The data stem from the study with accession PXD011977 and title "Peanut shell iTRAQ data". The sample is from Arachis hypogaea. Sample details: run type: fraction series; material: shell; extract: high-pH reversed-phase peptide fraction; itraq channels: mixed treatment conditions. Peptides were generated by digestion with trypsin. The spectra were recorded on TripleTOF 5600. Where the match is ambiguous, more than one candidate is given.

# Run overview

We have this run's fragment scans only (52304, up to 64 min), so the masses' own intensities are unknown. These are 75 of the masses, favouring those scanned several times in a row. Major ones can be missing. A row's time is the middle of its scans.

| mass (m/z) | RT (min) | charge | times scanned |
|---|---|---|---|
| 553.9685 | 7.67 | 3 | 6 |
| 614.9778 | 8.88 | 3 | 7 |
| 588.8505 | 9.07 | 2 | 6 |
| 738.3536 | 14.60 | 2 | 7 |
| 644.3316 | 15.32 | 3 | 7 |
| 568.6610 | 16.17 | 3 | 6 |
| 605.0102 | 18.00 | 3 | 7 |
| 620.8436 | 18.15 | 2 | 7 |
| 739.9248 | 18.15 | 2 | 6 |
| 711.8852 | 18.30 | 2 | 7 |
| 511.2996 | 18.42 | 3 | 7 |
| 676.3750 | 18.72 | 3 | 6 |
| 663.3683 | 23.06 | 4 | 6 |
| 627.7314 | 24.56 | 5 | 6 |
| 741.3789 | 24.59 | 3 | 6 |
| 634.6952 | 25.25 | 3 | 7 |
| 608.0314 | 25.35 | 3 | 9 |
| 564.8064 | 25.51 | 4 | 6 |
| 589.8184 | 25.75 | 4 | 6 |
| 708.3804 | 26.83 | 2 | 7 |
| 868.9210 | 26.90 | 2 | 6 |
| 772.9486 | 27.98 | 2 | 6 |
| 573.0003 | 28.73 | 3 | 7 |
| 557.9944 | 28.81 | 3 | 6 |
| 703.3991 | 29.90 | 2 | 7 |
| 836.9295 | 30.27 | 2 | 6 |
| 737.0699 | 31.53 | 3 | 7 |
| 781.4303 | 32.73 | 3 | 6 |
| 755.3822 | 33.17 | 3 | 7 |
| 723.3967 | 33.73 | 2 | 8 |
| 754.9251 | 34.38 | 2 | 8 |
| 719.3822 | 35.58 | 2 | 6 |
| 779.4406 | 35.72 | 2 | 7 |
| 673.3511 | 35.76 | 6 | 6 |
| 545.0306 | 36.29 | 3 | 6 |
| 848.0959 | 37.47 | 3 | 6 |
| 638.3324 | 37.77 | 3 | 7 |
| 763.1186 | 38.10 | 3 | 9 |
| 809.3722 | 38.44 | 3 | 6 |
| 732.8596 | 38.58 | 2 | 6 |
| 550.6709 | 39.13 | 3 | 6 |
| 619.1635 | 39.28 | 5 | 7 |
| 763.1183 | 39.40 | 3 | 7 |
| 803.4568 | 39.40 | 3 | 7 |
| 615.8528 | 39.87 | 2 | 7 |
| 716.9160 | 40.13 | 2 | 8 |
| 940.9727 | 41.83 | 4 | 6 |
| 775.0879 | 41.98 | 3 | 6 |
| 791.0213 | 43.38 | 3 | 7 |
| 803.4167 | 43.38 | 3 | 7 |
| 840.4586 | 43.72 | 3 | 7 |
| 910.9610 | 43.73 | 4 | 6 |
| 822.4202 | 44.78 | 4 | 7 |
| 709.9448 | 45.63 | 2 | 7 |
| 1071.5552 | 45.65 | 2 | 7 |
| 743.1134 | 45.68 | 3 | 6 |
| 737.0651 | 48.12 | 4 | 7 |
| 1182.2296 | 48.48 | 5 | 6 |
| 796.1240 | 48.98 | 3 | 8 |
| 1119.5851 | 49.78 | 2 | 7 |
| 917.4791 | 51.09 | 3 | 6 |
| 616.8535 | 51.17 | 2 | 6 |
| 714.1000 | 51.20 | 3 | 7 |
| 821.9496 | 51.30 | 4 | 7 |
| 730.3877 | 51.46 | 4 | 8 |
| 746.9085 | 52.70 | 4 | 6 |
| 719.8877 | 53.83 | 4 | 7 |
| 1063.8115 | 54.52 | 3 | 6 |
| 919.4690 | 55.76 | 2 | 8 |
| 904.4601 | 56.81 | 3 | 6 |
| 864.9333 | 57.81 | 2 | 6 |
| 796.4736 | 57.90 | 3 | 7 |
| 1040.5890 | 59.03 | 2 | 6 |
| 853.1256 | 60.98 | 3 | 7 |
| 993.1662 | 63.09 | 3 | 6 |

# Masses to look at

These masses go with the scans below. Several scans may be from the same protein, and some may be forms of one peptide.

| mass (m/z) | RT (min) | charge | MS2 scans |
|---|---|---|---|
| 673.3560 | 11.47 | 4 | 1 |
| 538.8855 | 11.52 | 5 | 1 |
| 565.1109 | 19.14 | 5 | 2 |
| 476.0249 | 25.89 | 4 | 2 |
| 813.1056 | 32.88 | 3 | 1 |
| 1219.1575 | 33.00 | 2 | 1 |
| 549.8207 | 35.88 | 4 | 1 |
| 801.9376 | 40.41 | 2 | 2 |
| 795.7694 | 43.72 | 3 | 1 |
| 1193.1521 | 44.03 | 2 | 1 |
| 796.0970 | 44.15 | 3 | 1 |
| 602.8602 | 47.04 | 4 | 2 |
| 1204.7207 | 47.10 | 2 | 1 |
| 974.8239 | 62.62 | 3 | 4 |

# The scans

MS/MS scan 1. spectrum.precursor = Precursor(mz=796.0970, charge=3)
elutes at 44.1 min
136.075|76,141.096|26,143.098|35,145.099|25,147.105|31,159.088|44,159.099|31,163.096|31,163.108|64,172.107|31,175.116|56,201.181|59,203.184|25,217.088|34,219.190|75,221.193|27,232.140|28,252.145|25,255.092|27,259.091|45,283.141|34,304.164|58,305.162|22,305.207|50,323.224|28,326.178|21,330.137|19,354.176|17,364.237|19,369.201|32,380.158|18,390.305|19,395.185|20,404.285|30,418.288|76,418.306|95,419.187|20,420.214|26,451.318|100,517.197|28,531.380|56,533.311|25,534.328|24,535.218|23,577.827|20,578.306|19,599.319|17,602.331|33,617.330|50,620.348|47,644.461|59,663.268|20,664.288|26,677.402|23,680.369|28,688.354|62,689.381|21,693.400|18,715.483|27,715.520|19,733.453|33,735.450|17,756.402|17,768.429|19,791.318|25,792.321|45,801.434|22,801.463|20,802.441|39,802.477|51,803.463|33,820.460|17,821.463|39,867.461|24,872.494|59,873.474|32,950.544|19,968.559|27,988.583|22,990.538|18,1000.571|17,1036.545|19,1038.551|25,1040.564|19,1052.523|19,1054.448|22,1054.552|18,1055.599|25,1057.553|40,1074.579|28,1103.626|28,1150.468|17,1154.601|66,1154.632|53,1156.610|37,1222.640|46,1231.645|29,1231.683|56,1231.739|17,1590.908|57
Likeliest peptide: [iTRAQ8plex]-IILATDGDQPGQALAEELAR with an M+1 precursor
Match probability: 95%
From: SF4 helicase domain-containing protein (Ahy_B04g069000, A0A444ZBK6)
Explained peaks: 175.116 = y1; 390.305 = a1; 418.288 = b1; 531.380 = b2; 599.319 = y5-H2O; 617.330 = y5; 644.461 = b3; 688.354 = y6; 715.483 = b4; 801.434 = y7; 802.441 = y7 iso1; 872.494 = y8; 988.583 = b7; 1057.553 = y10; 1103.626 = b8; 1154.601 = y11; 1231.683 = b9

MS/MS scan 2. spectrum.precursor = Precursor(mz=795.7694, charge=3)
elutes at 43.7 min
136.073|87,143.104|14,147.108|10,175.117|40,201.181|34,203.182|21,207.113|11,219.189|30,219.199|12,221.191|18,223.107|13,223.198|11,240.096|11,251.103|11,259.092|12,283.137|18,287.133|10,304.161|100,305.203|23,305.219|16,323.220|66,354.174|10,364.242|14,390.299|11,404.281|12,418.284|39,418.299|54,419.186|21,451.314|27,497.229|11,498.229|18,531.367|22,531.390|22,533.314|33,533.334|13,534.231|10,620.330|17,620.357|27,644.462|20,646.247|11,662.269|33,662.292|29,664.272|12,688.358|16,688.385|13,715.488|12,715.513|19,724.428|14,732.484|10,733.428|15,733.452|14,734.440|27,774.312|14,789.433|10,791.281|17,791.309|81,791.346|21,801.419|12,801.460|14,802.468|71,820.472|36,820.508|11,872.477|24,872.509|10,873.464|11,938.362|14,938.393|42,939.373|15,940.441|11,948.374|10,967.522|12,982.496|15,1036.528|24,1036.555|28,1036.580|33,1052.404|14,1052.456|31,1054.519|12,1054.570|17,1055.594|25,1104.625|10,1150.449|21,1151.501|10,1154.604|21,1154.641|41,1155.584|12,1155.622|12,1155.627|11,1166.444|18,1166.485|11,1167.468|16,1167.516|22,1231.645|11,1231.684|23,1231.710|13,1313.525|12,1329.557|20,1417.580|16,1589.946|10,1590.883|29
Likeliest peptide: [iTRAQ8plex]-IILATDGDQPGQALAEELAR
Match probability: 90%
From: SF4 helicase domain-containing protein (Ahy_B04g069000, A0A444ZBK6)
Explained peaks: 175.117 = y1; 390.299 = a1; 418.299 = b1; 531.390 = b2; 644.462 = b3; 688.358 = y6; 715.513 = b4; 801.460 = y7; 872.477 = y8; 1154.604 = y11; 1231.684 = b9

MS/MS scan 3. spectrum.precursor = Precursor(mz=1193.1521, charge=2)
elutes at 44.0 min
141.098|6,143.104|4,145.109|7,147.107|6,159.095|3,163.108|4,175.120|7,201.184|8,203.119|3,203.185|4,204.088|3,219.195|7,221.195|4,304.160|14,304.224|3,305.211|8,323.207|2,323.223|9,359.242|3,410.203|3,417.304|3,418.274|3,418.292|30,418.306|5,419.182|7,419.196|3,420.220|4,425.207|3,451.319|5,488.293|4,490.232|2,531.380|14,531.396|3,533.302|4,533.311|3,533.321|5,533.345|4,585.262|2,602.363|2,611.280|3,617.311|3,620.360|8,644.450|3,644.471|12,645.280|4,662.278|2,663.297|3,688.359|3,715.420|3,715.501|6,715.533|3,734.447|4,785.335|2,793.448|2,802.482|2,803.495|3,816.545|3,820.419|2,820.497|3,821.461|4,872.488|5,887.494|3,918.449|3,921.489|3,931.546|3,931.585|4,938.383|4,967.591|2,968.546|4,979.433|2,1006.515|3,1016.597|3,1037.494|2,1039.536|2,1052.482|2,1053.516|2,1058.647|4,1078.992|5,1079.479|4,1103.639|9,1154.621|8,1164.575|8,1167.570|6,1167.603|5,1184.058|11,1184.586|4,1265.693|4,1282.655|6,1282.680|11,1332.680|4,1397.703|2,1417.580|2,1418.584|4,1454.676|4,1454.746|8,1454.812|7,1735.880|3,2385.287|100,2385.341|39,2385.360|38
The same neutral mass as scan 2, in a different charge state and at about the same time. Recurring here: scan 2's b1, b2, b3, b4, y1, y6, y8 and y11.
Likeliest peptide: [iTRAQ8plex]-IILATDGDQPGQALAEELAR
Match probability: 99%
From: SF4 helicase domain-containing protein (Ahy_B04g069000, A0A444ZBK6)
Explained peaks: 175.120 = y1; 359.242 = y3; 418.292 = b1; 531.380 = b2; 644.471 = b3; 688.359 = y6; 715.501 = b4; 816.545 = b5; 872.488 = y8; 931.585 = b6; 1039.536 = y10-H2O; 1103.639 = b8; 1154.621 = y11; 1282.680 = y12; 1397.703 = y13; 1454.746 = y14; 2385.287 = prec

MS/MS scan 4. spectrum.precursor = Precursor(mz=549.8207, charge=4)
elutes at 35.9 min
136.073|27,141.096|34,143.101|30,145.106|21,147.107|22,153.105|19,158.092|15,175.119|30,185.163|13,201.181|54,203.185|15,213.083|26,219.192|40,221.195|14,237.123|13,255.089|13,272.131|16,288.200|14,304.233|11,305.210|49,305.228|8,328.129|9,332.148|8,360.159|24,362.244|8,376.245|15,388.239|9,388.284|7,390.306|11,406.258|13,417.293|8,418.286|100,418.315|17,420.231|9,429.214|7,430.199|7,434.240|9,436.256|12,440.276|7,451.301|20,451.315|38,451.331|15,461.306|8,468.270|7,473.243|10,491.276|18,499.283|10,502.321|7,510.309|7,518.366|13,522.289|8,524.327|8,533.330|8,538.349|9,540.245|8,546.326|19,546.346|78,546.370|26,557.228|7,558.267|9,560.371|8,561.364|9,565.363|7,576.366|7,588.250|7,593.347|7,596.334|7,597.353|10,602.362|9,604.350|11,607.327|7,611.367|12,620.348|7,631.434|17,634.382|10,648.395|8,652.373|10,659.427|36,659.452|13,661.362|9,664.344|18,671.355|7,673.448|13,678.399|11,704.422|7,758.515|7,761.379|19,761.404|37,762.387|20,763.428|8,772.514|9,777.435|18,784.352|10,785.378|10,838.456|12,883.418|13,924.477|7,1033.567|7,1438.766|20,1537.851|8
Likeliest peptide: [iTRAQ8plex]-LQLVNMK[iTRAQ8plex]PDFLNR
Match probability: 98%
From: ABC transporter domain-containing protein (Ahy_B03g064546, A0A444ZZT3)
Explained peaks: 158.092 = y1-NH3; 175.119 = y1; 272.131 = y2-NH3; 360.159 = int(PDF); 390.306 = a1; 473.243 = int(PDFL); 518.366 = a2; 546.346 = b2; 597.353 = y7²⁺; 631.434 = a3; 659.427 = b3; 664.344 = y5; 758.515 = b4; 761.404 = y6; 1438.766 = y9; 1537.851 = y10

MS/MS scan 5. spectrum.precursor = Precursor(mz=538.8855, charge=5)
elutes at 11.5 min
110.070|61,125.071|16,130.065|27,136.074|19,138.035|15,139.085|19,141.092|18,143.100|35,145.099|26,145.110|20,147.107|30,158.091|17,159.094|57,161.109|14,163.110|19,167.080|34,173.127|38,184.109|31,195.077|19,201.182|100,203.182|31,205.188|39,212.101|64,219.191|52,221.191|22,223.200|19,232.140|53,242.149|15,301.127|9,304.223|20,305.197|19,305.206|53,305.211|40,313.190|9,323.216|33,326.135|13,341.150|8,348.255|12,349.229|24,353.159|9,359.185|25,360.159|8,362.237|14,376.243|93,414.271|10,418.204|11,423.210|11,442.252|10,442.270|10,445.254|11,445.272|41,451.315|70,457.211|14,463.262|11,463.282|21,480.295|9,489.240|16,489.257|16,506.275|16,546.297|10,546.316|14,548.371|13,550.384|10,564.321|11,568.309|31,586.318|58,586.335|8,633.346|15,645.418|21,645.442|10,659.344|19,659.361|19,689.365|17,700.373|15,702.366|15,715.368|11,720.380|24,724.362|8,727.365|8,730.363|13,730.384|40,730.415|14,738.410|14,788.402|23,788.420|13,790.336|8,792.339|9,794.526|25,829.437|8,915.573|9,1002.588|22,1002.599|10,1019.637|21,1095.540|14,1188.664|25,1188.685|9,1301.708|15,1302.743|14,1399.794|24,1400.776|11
Likeliest peptide: [iTRAQ8plex]-ASTSSLNDPNPNWSNRPPK[iTRAQ8plex]
Match probability: 99%
From: MORF/ORRM1/DAG-like MORF domain-containing protein (Ahy_A07g037277, A0A445CIC1)
Explained peaks: 159.094 = imm(W); 305.211 = cleaved tag; 323.216 = y3²⁺; 348.255 = a1; 376.243 = b1; 445.272 = b2-H2O; 451.315 = y1; 463.282 = b2; 546.316 = b3-H2O; 548.371 = y2; 564.321 = b3; 586.335 = y7-NH3²⁺; 633.346 = b4-H2O; 645.418 = y3; 720.380 = b5-H2O; 915.573 = y5; 1002.599 = y6; 1188.685 = y7; 1302.743 = y8; 1399.794 = y9
Likely also present: [iTRAQ8plex]-HSGMAVAGLAADGR, 3+, precursor 539.62. Ions: 232.140 = y2; 418.204 = y4; 489.240 = y5; 659.344 = y7; 730.384 = y8; 788.402 = b5

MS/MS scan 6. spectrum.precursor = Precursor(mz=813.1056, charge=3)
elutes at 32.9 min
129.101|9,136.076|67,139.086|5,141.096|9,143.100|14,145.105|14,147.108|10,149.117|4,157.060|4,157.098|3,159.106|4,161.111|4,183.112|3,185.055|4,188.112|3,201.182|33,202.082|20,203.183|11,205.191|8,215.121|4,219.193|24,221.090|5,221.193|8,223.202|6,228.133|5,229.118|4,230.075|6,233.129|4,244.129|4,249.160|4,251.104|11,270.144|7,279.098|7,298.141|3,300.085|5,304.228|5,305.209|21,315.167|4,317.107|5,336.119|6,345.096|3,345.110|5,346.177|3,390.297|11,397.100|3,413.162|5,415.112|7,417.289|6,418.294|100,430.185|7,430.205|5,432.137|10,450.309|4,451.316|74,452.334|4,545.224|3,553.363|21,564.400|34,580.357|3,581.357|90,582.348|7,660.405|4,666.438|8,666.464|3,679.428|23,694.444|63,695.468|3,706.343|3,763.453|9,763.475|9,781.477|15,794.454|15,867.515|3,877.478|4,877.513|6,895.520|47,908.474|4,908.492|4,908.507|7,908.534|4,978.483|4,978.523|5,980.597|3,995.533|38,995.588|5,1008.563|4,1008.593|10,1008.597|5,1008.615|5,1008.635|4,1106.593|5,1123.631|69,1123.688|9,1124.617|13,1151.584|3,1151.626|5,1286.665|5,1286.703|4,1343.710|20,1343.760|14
Likeliest peptide: [iTRAQ8plex]-LYISNLDYGVSNDDIK[iTRAQ8plex]
Match probability: 99%
From: RRM domain-containing protein (Ahy_A08g039194, A0A445BVK4)
Explained peaks: 129.101 = int(GV-CO); 136.076 = imm(Y); 157.098 = int(GV); 202.082 = int(SN); 221.090 = int(YG); 228.133 = int(NL); 229.118 = int(LD); 230.075 = int(ND); 244.129 = int(GVS); 251.104 = int(DY-CO); 279.098 = int(DY); 315.167 = int(ISN); 317.107 = int(SND); 336.119 = int(DYG); 390.297 = a1; 418.294 = b1; 432.137 = int(SNDD); 451.316 = y1; 553.363 = a2; 564.400 = y2; 581.357 = b2; 666.438 = a3; 679.428 = y3; 694.444 = b3; 706.343 = y10-H2O²⁺; 763.475 = b4-H2O; 781.477 = b4; 794.454 = y4; 877.513 = b5-H2O; 895.520 = b5; 908.492 = y5; 995.533 = y6; 1008.597 = b6; 1106.593 = b7-NH3; 1123.631 = b7; 1151.626 = y8; 1286.703 = b8; 1343.710 = b9

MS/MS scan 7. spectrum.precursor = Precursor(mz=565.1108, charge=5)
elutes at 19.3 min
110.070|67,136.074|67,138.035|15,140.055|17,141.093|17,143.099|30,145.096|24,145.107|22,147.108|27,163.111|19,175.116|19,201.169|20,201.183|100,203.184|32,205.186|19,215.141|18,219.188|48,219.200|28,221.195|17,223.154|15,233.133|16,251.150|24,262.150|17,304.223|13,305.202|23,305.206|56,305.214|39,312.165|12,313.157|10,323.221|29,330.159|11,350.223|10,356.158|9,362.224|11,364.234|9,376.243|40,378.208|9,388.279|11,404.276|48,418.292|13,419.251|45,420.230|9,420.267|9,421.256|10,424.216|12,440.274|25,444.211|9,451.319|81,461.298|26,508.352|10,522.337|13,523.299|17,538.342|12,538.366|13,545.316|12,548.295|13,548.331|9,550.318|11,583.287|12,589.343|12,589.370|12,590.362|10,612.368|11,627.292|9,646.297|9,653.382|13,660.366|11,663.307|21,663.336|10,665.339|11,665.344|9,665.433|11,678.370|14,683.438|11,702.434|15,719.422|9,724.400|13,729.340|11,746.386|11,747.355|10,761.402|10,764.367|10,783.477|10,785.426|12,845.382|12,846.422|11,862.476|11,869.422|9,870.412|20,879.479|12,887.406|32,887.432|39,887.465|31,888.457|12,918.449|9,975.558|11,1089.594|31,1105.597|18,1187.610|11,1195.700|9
Likeliest peptide: [iTRAQ8plex]-NEDTLYVIHIK[iTRAQ8plex]PPQSSESR
Match probability: 99%
From: UspA domain-containing protein (Ahy_A03g016709, A0A445E443)
Explained peaks: 110.070 = imm(H); 136.074 = imm(Y); 175.116 = y1; 262.150 = y2; 419.251 = b1; 444.211 = y8²⁺; 548.295 = b2; 646.297 = b3-NH3; 660.366 = y9²⁺; 663.336 = b3; 747.355 = b4-NH3; 764.367 = b4; 785.426 = y11²⁺; 869.422 = y8-H2O; 870.412 = y8-NH3; 887.432 = y8

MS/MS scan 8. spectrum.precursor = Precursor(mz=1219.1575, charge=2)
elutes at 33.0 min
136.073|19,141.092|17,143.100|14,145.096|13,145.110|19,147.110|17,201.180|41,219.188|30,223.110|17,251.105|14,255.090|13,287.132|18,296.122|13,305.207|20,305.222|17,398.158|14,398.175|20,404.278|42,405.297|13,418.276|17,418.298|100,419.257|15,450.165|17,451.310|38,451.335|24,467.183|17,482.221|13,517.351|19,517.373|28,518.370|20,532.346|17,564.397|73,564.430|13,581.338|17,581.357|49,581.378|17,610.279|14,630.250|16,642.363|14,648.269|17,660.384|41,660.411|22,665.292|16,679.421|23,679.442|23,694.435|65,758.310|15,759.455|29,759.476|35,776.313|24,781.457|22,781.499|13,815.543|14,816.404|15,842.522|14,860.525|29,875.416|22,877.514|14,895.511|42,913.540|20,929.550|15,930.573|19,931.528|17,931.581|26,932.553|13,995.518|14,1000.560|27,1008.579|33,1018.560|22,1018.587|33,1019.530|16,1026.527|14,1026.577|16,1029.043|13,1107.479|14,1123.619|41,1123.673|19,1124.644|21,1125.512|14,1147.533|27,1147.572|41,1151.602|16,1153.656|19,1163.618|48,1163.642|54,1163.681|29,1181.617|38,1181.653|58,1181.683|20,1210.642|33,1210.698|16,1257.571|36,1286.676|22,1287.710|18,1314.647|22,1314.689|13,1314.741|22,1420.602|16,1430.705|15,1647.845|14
Same neutral mass as scan 6, at another charge and at about the same time. Recurring here: that scan's b6, b7, b8, y1, y2, y3, y6 and y8.
Likeliest peptide: [iTRAQ8plex]-LYISNLDYGVSNDDIK[iTRAQ8plex]
Match probability: 99%
From: RRM domain-containing protein (Ahy_A08g039194, A0A445BVK4)
Explained peaks: 136.073 = imm(Y); 305.207 = cleaved tag; 418.298 = b1; 451.310 = y1; 564.397 = y2; 581.357 = b2; 679.421 = y3; 694.435 = b3; 781.457 = b4; 895.511 = b5; 995.518 = y6; 1008.579 = b6; 1123.619 = b7; 1151.602 = y8; 1210.642 = prec-NH3²⁺; 1286.676 = b8; 1314.689 = y9

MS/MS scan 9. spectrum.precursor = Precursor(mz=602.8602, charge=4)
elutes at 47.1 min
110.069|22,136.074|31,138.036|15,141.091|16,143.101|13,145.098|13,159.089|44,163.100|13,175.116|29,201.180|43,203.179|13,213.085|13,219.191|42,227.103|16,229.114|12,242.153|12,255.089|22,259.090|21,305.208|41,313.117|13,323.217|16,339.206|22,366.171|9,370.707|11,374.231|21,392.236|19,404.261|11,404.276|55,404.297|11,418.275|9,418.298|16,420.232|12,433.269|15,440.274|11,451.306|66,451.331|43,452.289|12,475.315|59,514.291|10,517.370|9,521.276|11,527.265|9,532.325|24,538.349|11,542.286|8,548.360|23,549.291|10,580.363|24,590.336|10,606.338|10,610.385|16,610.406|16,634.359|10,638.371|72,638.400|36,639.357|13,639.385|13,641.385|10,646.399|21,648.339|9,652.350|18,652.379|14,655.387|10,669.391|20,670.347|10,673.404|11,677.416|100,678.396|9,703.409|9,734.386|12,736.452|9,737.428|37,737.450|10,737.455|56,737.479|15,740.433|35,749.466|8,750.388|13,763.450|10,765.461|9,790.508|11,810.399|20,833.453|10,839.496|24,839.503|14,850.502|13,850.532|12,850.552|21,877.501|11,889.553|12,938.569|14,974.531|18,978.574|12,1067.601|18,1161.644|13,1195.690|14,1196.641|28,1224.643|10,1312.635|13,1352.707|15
Likeliest peptide: [iTRAQ8plex]-VAYVLQGSGVAGIVLPEK[iTRAQ8plex]
Match probability: 99%
From: Cupin type-1 domain-containing protein (Ahy_B08g094160, A0A444Y8A4)
Explained peaks: 136.074 = imm(Y); 305.208 = cleaved tag; 339.206 = y3²⁺; 404.276 = b1; 451.306 = y1; 475.315 = b2; 580.363 = y2; 610.385 = a3; 638.371 = b3; 677.416 = y3; 678.396 = y11-H2O²⁺; 737.450 = b4; 790.508 = y4; 850.532 = b5; 877.501 = y15-NH3²⁺; 889.553 = y5; 978.574 = b6; 1161.644 = b9-H2O

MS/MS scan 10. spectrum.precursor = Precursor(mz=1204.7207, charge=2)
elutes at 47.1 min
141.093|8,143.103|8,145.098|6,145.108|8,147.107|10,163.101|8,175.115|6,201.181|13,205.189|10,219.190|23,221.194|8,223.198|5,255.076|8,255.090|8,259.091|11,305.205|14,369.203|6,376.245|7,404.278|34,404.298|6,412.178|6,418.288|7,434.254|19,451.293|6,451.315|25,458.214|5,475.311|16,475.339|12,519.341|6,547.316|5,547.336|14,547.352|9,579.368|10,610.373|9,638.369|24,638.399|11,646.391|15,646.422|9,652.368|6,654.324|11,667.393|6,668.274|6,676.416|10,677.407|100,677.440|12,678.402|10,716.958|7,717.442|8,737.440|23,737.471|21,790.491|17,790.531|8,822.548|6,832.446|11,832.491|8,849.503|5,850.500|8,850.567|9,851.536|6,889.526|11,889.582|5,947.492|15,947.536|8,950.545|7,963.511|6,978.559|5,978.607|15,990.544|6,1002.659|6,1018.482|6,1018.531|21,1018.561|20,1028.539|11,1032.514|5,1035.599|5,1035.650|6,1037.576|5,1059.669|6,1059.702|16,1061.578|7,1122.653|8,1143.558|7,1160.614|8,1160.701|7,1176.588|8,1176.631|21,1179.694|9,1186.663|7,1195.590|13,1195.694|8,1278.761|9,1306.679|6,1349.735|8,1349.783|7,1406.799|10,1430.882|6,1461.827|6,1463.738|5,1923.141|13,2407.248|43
Same neutral mass as scan 9, in a different charge state and at about the same time. Shared peaks include that scan's b1, b2, b4, y1, y3 and y4.
Likeliest peptide: [iTRAQ8plex]-VAYVLQGSGVAGIVLPEK[iTRAQ8plex]
Match probability: 99%
From: Cupin type-1 domain-containing protein (Ahy_B08g094160, A0A444Y8A4)
Explained peaks: 404.278 = b1; 451.315 = y1; 475.311 = b2; 677.407 = y3; 678.402 = y11-H2O²⁺; 737.440 = b4; 790.491 = y4; 889.582 = y5; 978.607 = b6; 1002.659 = y6; 1035.599 = b7; 1059.669 = y7; 1122.653 = b8; 1195.694 = prec-H2O²⁺; 1278.761 = b10; 1349.783 = b11; 1406.799 = b12

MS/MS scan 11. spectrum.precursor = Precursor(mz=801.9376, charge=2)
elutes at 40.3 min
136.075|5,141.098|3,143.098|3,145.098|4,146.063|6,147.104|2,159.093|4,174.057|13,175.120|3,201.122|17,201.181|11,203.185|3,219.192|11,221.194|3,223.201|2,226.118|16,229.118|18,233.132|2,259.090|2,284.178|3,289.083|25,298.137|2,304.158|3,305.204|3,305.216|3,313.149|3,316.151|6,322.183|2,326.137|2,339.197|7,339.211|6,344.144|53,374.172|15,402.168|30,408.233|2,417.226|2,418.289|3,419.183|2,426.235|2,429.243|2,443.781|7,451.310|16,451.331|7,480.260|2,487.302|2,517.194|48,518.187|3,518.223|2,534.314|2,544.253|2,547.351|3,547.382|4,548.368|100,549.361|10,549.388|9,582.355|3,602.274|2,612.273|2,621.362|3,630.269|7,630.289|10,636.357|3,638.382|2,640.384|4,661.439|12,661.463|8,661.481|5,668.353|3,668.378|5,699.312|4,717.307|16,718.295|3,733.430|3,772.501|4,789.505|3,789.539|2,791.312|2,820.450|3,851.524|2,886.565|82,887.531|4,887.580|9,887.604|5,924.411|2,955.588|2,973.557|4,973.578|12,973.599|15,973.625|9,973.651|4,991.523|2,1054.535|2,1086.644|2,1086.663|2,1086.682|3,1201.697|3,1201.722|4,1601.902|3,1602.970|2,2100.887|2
Likeliest peptide: [Acetyl]-MDLDLSPQLPK[iTRAQ8plex]
Match probability: 99%
From: Cupin type-1 domain-containing protein (Ahy_B08g094160, A0A444Y8A4)
Explained peaks: 146.063 = a1; 174.057 = b1; 201.122 = int(LS); 226.118 = int(PQ); 229.118 = int(DL); 289.083 = b2; 298.137 = int(DLS-H2O); 313.149 = int(SPQ); 316.151 = int(DLS); 344.144 = int(DLD); 374.172 = a3; 402.168 = b3; 426.235 = int(LSPQ); 443.781 = y5²⁺; 451.310 = y1; 487.302 = y6²⁺; 517.194 = b4; 548.368 = y2; 612.273 = b5-H2O; 630.289 = b5; 661.463 = y3; 699.312 = b6-H2O; 717.307 = b6; 772.501 = y4-NH3; 789.505 = y4; 886.565 = y5; 924.411 = b8-H2O; 955.588 = y6-H2O; 973.599 = y6; 1086.682 = y7; 1201.722 = y8

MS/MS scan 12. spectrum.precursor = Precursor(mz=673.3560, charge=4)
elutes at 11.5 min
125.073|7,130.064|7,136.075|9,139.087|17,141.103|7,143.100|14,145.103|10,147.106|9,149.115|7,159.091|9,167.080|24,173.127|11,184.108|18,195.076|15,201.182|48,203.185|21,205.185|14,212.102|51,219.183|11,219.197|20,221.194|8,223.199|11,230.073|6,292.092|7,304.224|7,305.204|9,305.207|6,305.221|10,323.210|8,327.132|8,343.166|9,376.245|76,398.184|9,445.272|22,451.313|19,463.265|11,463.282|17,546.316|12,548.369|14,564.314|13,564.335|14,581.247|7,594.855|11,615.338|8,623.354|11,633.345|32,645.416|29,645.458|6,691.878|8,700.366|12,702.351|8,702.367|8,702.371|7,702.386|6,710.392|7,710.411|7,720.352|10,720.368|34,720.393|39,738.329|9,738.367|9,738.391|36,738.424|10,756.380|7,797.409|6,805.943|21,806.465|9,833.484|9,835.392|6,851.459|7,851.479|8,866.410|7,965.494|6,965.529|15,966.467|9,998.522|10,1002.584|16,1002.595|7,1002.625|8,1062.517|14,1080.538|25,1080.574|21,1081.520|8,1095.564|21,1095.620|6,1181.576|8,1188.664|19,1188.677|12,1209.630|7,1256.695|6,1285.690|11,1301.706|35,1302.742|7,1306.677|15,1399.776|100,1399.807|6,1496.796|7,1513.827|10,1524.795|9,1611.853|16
Same neutral mass as scan 5, in a different charge state and at about the same time. Shared peaks include that scan's y1, y2, y3, y3²⁺, y6, y7, y8 and y9.
Likeliest peptide: [iTRAQ8plex]-ASTSSLNDPNPNWSNRPPK[iTRAQ8plex]
Match probability: 99%
From: MORF/ORRM1/DAG-like MORF domain-containing protein (Ahy_A07g037277, A0A445CIC1)
Explained peaks: 159.091 = imm(W); 184.108 = int(PN-CO); 212.102 = int(PN); 323.210 = y3²⁺; 327.132 = int(NDP); 376.245 = b1; 398.184 = int(PNW); 445.272 = b2-H2O; 451.313 = y1; 463.282 = b2; 546.316 = b3-H2O; 548.369 = y2; 564.335 = b3; 594.855 = y7²⁺; 633.345 = b4-H2O; 645.416 = y3; 691.878 = y9-NH3²⁺; 720.393 = b5-H2O; 738.391 = b5; 805.943 = y11²⁺; 851.479 = b6; 965.529 = b7; 1002.595 = y6; 1062.517 = b8-H2O; 1080.538 = b8; 1188.677 = y7; 1285.690 = y8-NH3; 1302.742 = y8; 1399.776 = y9; 1496.796 = y10-NH3; 1513.827 = y10

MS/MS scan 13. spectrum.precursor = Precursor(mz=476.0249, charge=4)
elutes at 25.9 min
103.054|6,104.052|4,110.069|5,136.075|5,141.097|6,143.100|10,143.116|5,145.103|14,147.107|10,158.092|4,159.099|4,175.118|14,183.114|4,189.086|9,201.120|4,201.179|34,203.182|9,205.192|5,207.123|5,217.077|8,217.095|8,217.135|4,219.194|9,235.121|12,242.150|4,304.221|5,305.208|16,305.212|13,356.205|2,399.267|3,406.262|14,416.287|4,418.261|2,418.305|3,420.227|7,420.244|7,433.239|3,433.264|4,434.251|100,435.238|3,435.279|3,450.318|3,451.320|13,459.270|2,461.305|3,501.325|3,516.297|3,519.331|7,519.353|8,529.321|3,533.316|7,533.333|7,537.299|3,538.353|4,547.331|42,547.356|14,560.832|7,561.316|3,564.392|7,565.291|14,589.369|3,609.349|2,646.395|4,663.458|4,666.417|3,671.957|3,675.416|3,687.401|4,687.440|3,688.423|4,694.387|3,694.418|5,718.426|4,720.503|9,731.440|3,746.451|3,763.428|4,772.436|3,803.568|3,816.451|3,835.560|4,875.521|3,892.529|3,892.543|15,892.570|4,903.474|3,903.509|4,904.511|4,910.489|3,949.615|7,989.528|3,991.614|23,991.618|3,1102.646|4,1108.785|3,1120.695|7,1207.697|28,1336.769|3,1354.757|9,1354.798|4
Likeliest peptide: [iTRAQ8plex]-ELFSEVGDLK[iTRAQ8plex]R
Match probability: 99%
From: RRM domain-containing protein (Ahy_A08g039194, A0A445BVK4)
Explained peaks: 158.092 = y1-NH3; 175.118 = y1; 305.212 = cleaved tag; 406.262 = a1; 418.261 = y4²⁺; 434.251 = b1; 519.353 = a2; 529.321 = b2-H2O; 547.331 = b2; 560.832 = y7²⁺; 666.417 = a3; 694.418 = b3; 720.503 = y3; 763.428 = b4-H2O; 875.521 = y5-NH3; 892.543 = y5; 910.489 = b5; 991.618 = y6; 1102.646 = y7-H2O; 1207.697 = y8; 1336.769 = y9-H2O; 1354.757 = y9

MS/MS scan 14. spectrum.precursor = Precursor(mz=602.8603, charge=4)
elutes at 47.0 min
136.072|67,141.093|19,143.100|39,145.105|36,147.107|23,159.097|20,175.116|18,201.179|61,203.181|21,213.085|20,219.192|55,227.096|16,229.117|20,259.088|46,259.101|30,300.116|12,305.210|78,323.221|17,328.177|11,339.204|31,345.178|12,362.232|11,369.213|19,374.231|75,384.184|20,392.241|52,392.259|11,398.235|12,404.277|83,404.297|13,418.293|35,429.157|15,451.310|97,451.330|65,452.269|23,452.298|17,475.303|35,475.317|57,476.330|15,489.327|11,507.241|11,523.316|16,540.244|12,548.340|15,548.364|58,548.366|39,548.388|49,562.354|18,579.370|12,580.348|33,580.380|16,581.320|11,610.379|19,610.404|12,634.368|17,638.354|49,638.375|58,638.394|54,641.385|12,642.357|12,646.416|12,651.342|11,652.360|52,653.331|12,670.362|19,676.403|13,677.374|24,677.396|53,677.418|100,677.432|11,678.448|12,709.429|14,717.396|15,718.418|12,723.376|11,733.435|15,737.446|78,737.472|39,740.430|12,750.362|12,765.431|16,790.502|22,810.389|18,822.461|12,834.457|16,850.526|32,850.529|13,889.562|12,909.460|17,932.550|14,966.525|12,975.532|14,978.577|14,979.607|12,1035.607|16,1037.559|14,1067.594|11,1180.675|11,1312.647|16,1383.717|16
The same precursor as scan 9 and at about the same time. Recurring here: scan 9's b4, b5, b6, y1, y3, y3²⁺, y4 and y5.
Likeliest peptide: [iTRAQ8plex]-VAYVLQGSGVAGIVLPEK[iTRAQ8plex]
Match probability: 99%
From: Cupin type-1 domain-containing protein (Ahy_B08g094160, A0A444Y8A4)
Explained peaks: 136.072 = imm(Y); 305.210 = cleaved tag; 339.204 = y3²⁺; 398.235 = int(VLQG); 404.277 = b1; 451.310 = y1; 475.317 = b2; 562.354 = y2-H2O; 580.348 = y2; 610.379 = a3; 638.375 = b3; 677.418 = y3; 737.446 = b4; 790.502 = y4; 850.529 = b5; 889.562 = y5; 978.577 = b6; 1035.607 = b7

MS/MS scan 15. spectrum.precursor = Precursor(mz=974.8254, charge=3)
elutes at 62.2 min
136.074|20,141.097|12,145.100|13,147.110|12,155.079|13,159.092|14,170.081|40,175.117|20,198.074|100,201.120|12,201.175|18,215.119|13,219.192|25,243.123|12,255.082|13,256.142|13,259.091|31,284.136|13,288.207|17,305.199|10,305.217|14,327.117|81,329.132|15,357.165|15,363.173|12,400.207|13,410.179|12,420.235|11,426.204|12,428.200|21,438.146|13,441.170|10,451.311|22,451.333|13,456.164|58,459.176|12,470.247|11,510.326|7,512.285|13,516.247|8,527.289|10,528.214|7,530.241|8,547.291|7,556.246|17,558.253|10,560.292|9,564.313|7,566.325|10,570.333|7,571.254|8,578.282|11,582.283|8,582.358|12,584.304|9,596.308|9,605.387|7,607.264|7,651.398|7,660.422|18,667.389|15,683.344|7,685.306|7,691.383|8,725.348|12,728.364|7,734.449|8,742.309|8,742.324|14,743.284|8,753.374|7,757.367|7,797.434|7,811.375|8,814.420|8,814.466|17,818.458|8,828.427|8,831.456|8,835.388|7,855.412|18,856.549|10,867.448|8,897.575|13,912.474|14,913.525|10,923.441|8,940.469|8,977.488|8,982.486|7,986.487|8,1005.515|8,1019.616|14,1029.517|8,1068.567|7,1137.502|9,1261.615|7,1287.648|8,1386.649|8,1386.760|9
Likeliest peptide: no peptide assigned

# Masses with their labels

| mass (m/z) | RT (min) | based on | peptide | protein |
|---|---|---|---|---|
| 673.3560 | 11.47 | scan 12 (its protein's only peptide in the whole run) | [iTRAQ8plex]-ASTSSLNDPNPNWSNRPPK[iTRAQ8plex] | MORF/ORRM1/DAG-like MORF domain-containing protein (A0A445CIC1) (rests on one peptide) |
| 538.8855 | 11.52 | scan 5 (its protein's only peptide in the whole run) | [iTRAQ8plex]-ASTSSLNDPNPNWSNRPPK[iTRAQ8plex] | MORF/ORRM1/DAG-like MORF domain-containing protein (A0A445CIC1) (rests on one peptide) |
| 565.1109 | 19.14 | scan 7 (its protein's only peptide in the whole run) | [iTRAQ8plex]-NEDTLYVIHIK[iTRAQ8plex]PPQSSESR | UspA domain-containing protein (A0A445E443) (rests on one peptide) |
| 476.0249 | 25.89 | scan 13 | [iTRAQ8plex]-ELFSEVGDLK[iTRAQ8plex]R | RRM domain-containing protein (A0A445BVK4) |
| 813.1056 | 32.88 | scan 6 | [iTRAQ8plex]-LYISNLDYGVSNDDIK[iTRAQ8plex] | RRM domain-containing protein (A0A445BVK4) |
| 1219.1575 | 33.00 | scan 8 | [iTRAQ8plex]-LYISNLDYGVSNDDIK[iTRAQ8plex] | RRM domain-containing protein (A0A445BVK4) |
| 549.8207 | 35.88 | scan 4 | [iTRAQ8plex]-LQLVNMK[iTRAQ8plex]PDFLNR | ABC transporter domain-containing protein (A0A444ZZT3) |
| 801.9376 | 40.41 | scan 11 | [Acetyl]-MDLDLSPQLPK[iTRAQ8plex] | Cupin type-1 domain-containing protein (A0A444Y8A4) |
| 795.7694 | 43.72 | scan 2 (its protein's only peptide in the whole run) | [iTRAQ8plex]-IILATDGDQPGQALAEELAR | SF4 helicase domain-containing protein (A0A444ZBK6) (rests on one peptide) |
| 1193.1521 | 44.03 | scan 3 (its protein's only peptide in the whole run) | [iTRAQ8plex]-IILATDGDQPGQALAEELAR | SF4 helicase domain-containing protein (A0A444ZBK6) (rests on one peptide) |
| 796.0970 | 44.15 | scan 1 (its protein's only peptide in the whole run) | [iTRAQ8plex]-IILATDGDQPGQALAEELAR with an M+1 precursor | SF4 helicase domain-containing protein (A0A444ZBK6) (rests on one peptide) |
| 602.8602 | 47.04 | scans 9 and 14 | [iTRAQ8plex]-VAYVLQGSGVAGIVLPEK[iTRAQ8plex] | Cupin type-1 domain-containing protein (A0A444Y8A4) |
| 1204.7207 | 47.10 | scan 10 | [iTRAQ8plex]-VAYVLQGSGVAGIVLPEK[iTRAQ8plex] | Cupin type-1 domain-containing protein (A0A444Y8A4) |
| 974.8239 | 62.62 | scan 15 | unknown | - |

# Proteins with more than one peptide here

- Scans 6, 8 and 13: 2 peptides of RRM domain-containing protein (Ahy_A08g039194, A0A445BVK4). These scans cover residues 91-117 of its 248 residues.
- Scans 9, 10, 11 and 14: 2 peptides of Cupin type-1 domain-containing protein (Ahy_B08g094160, A0A444Y8A4). These scans cover residues 1-11 and 60-77 of its 356 residues.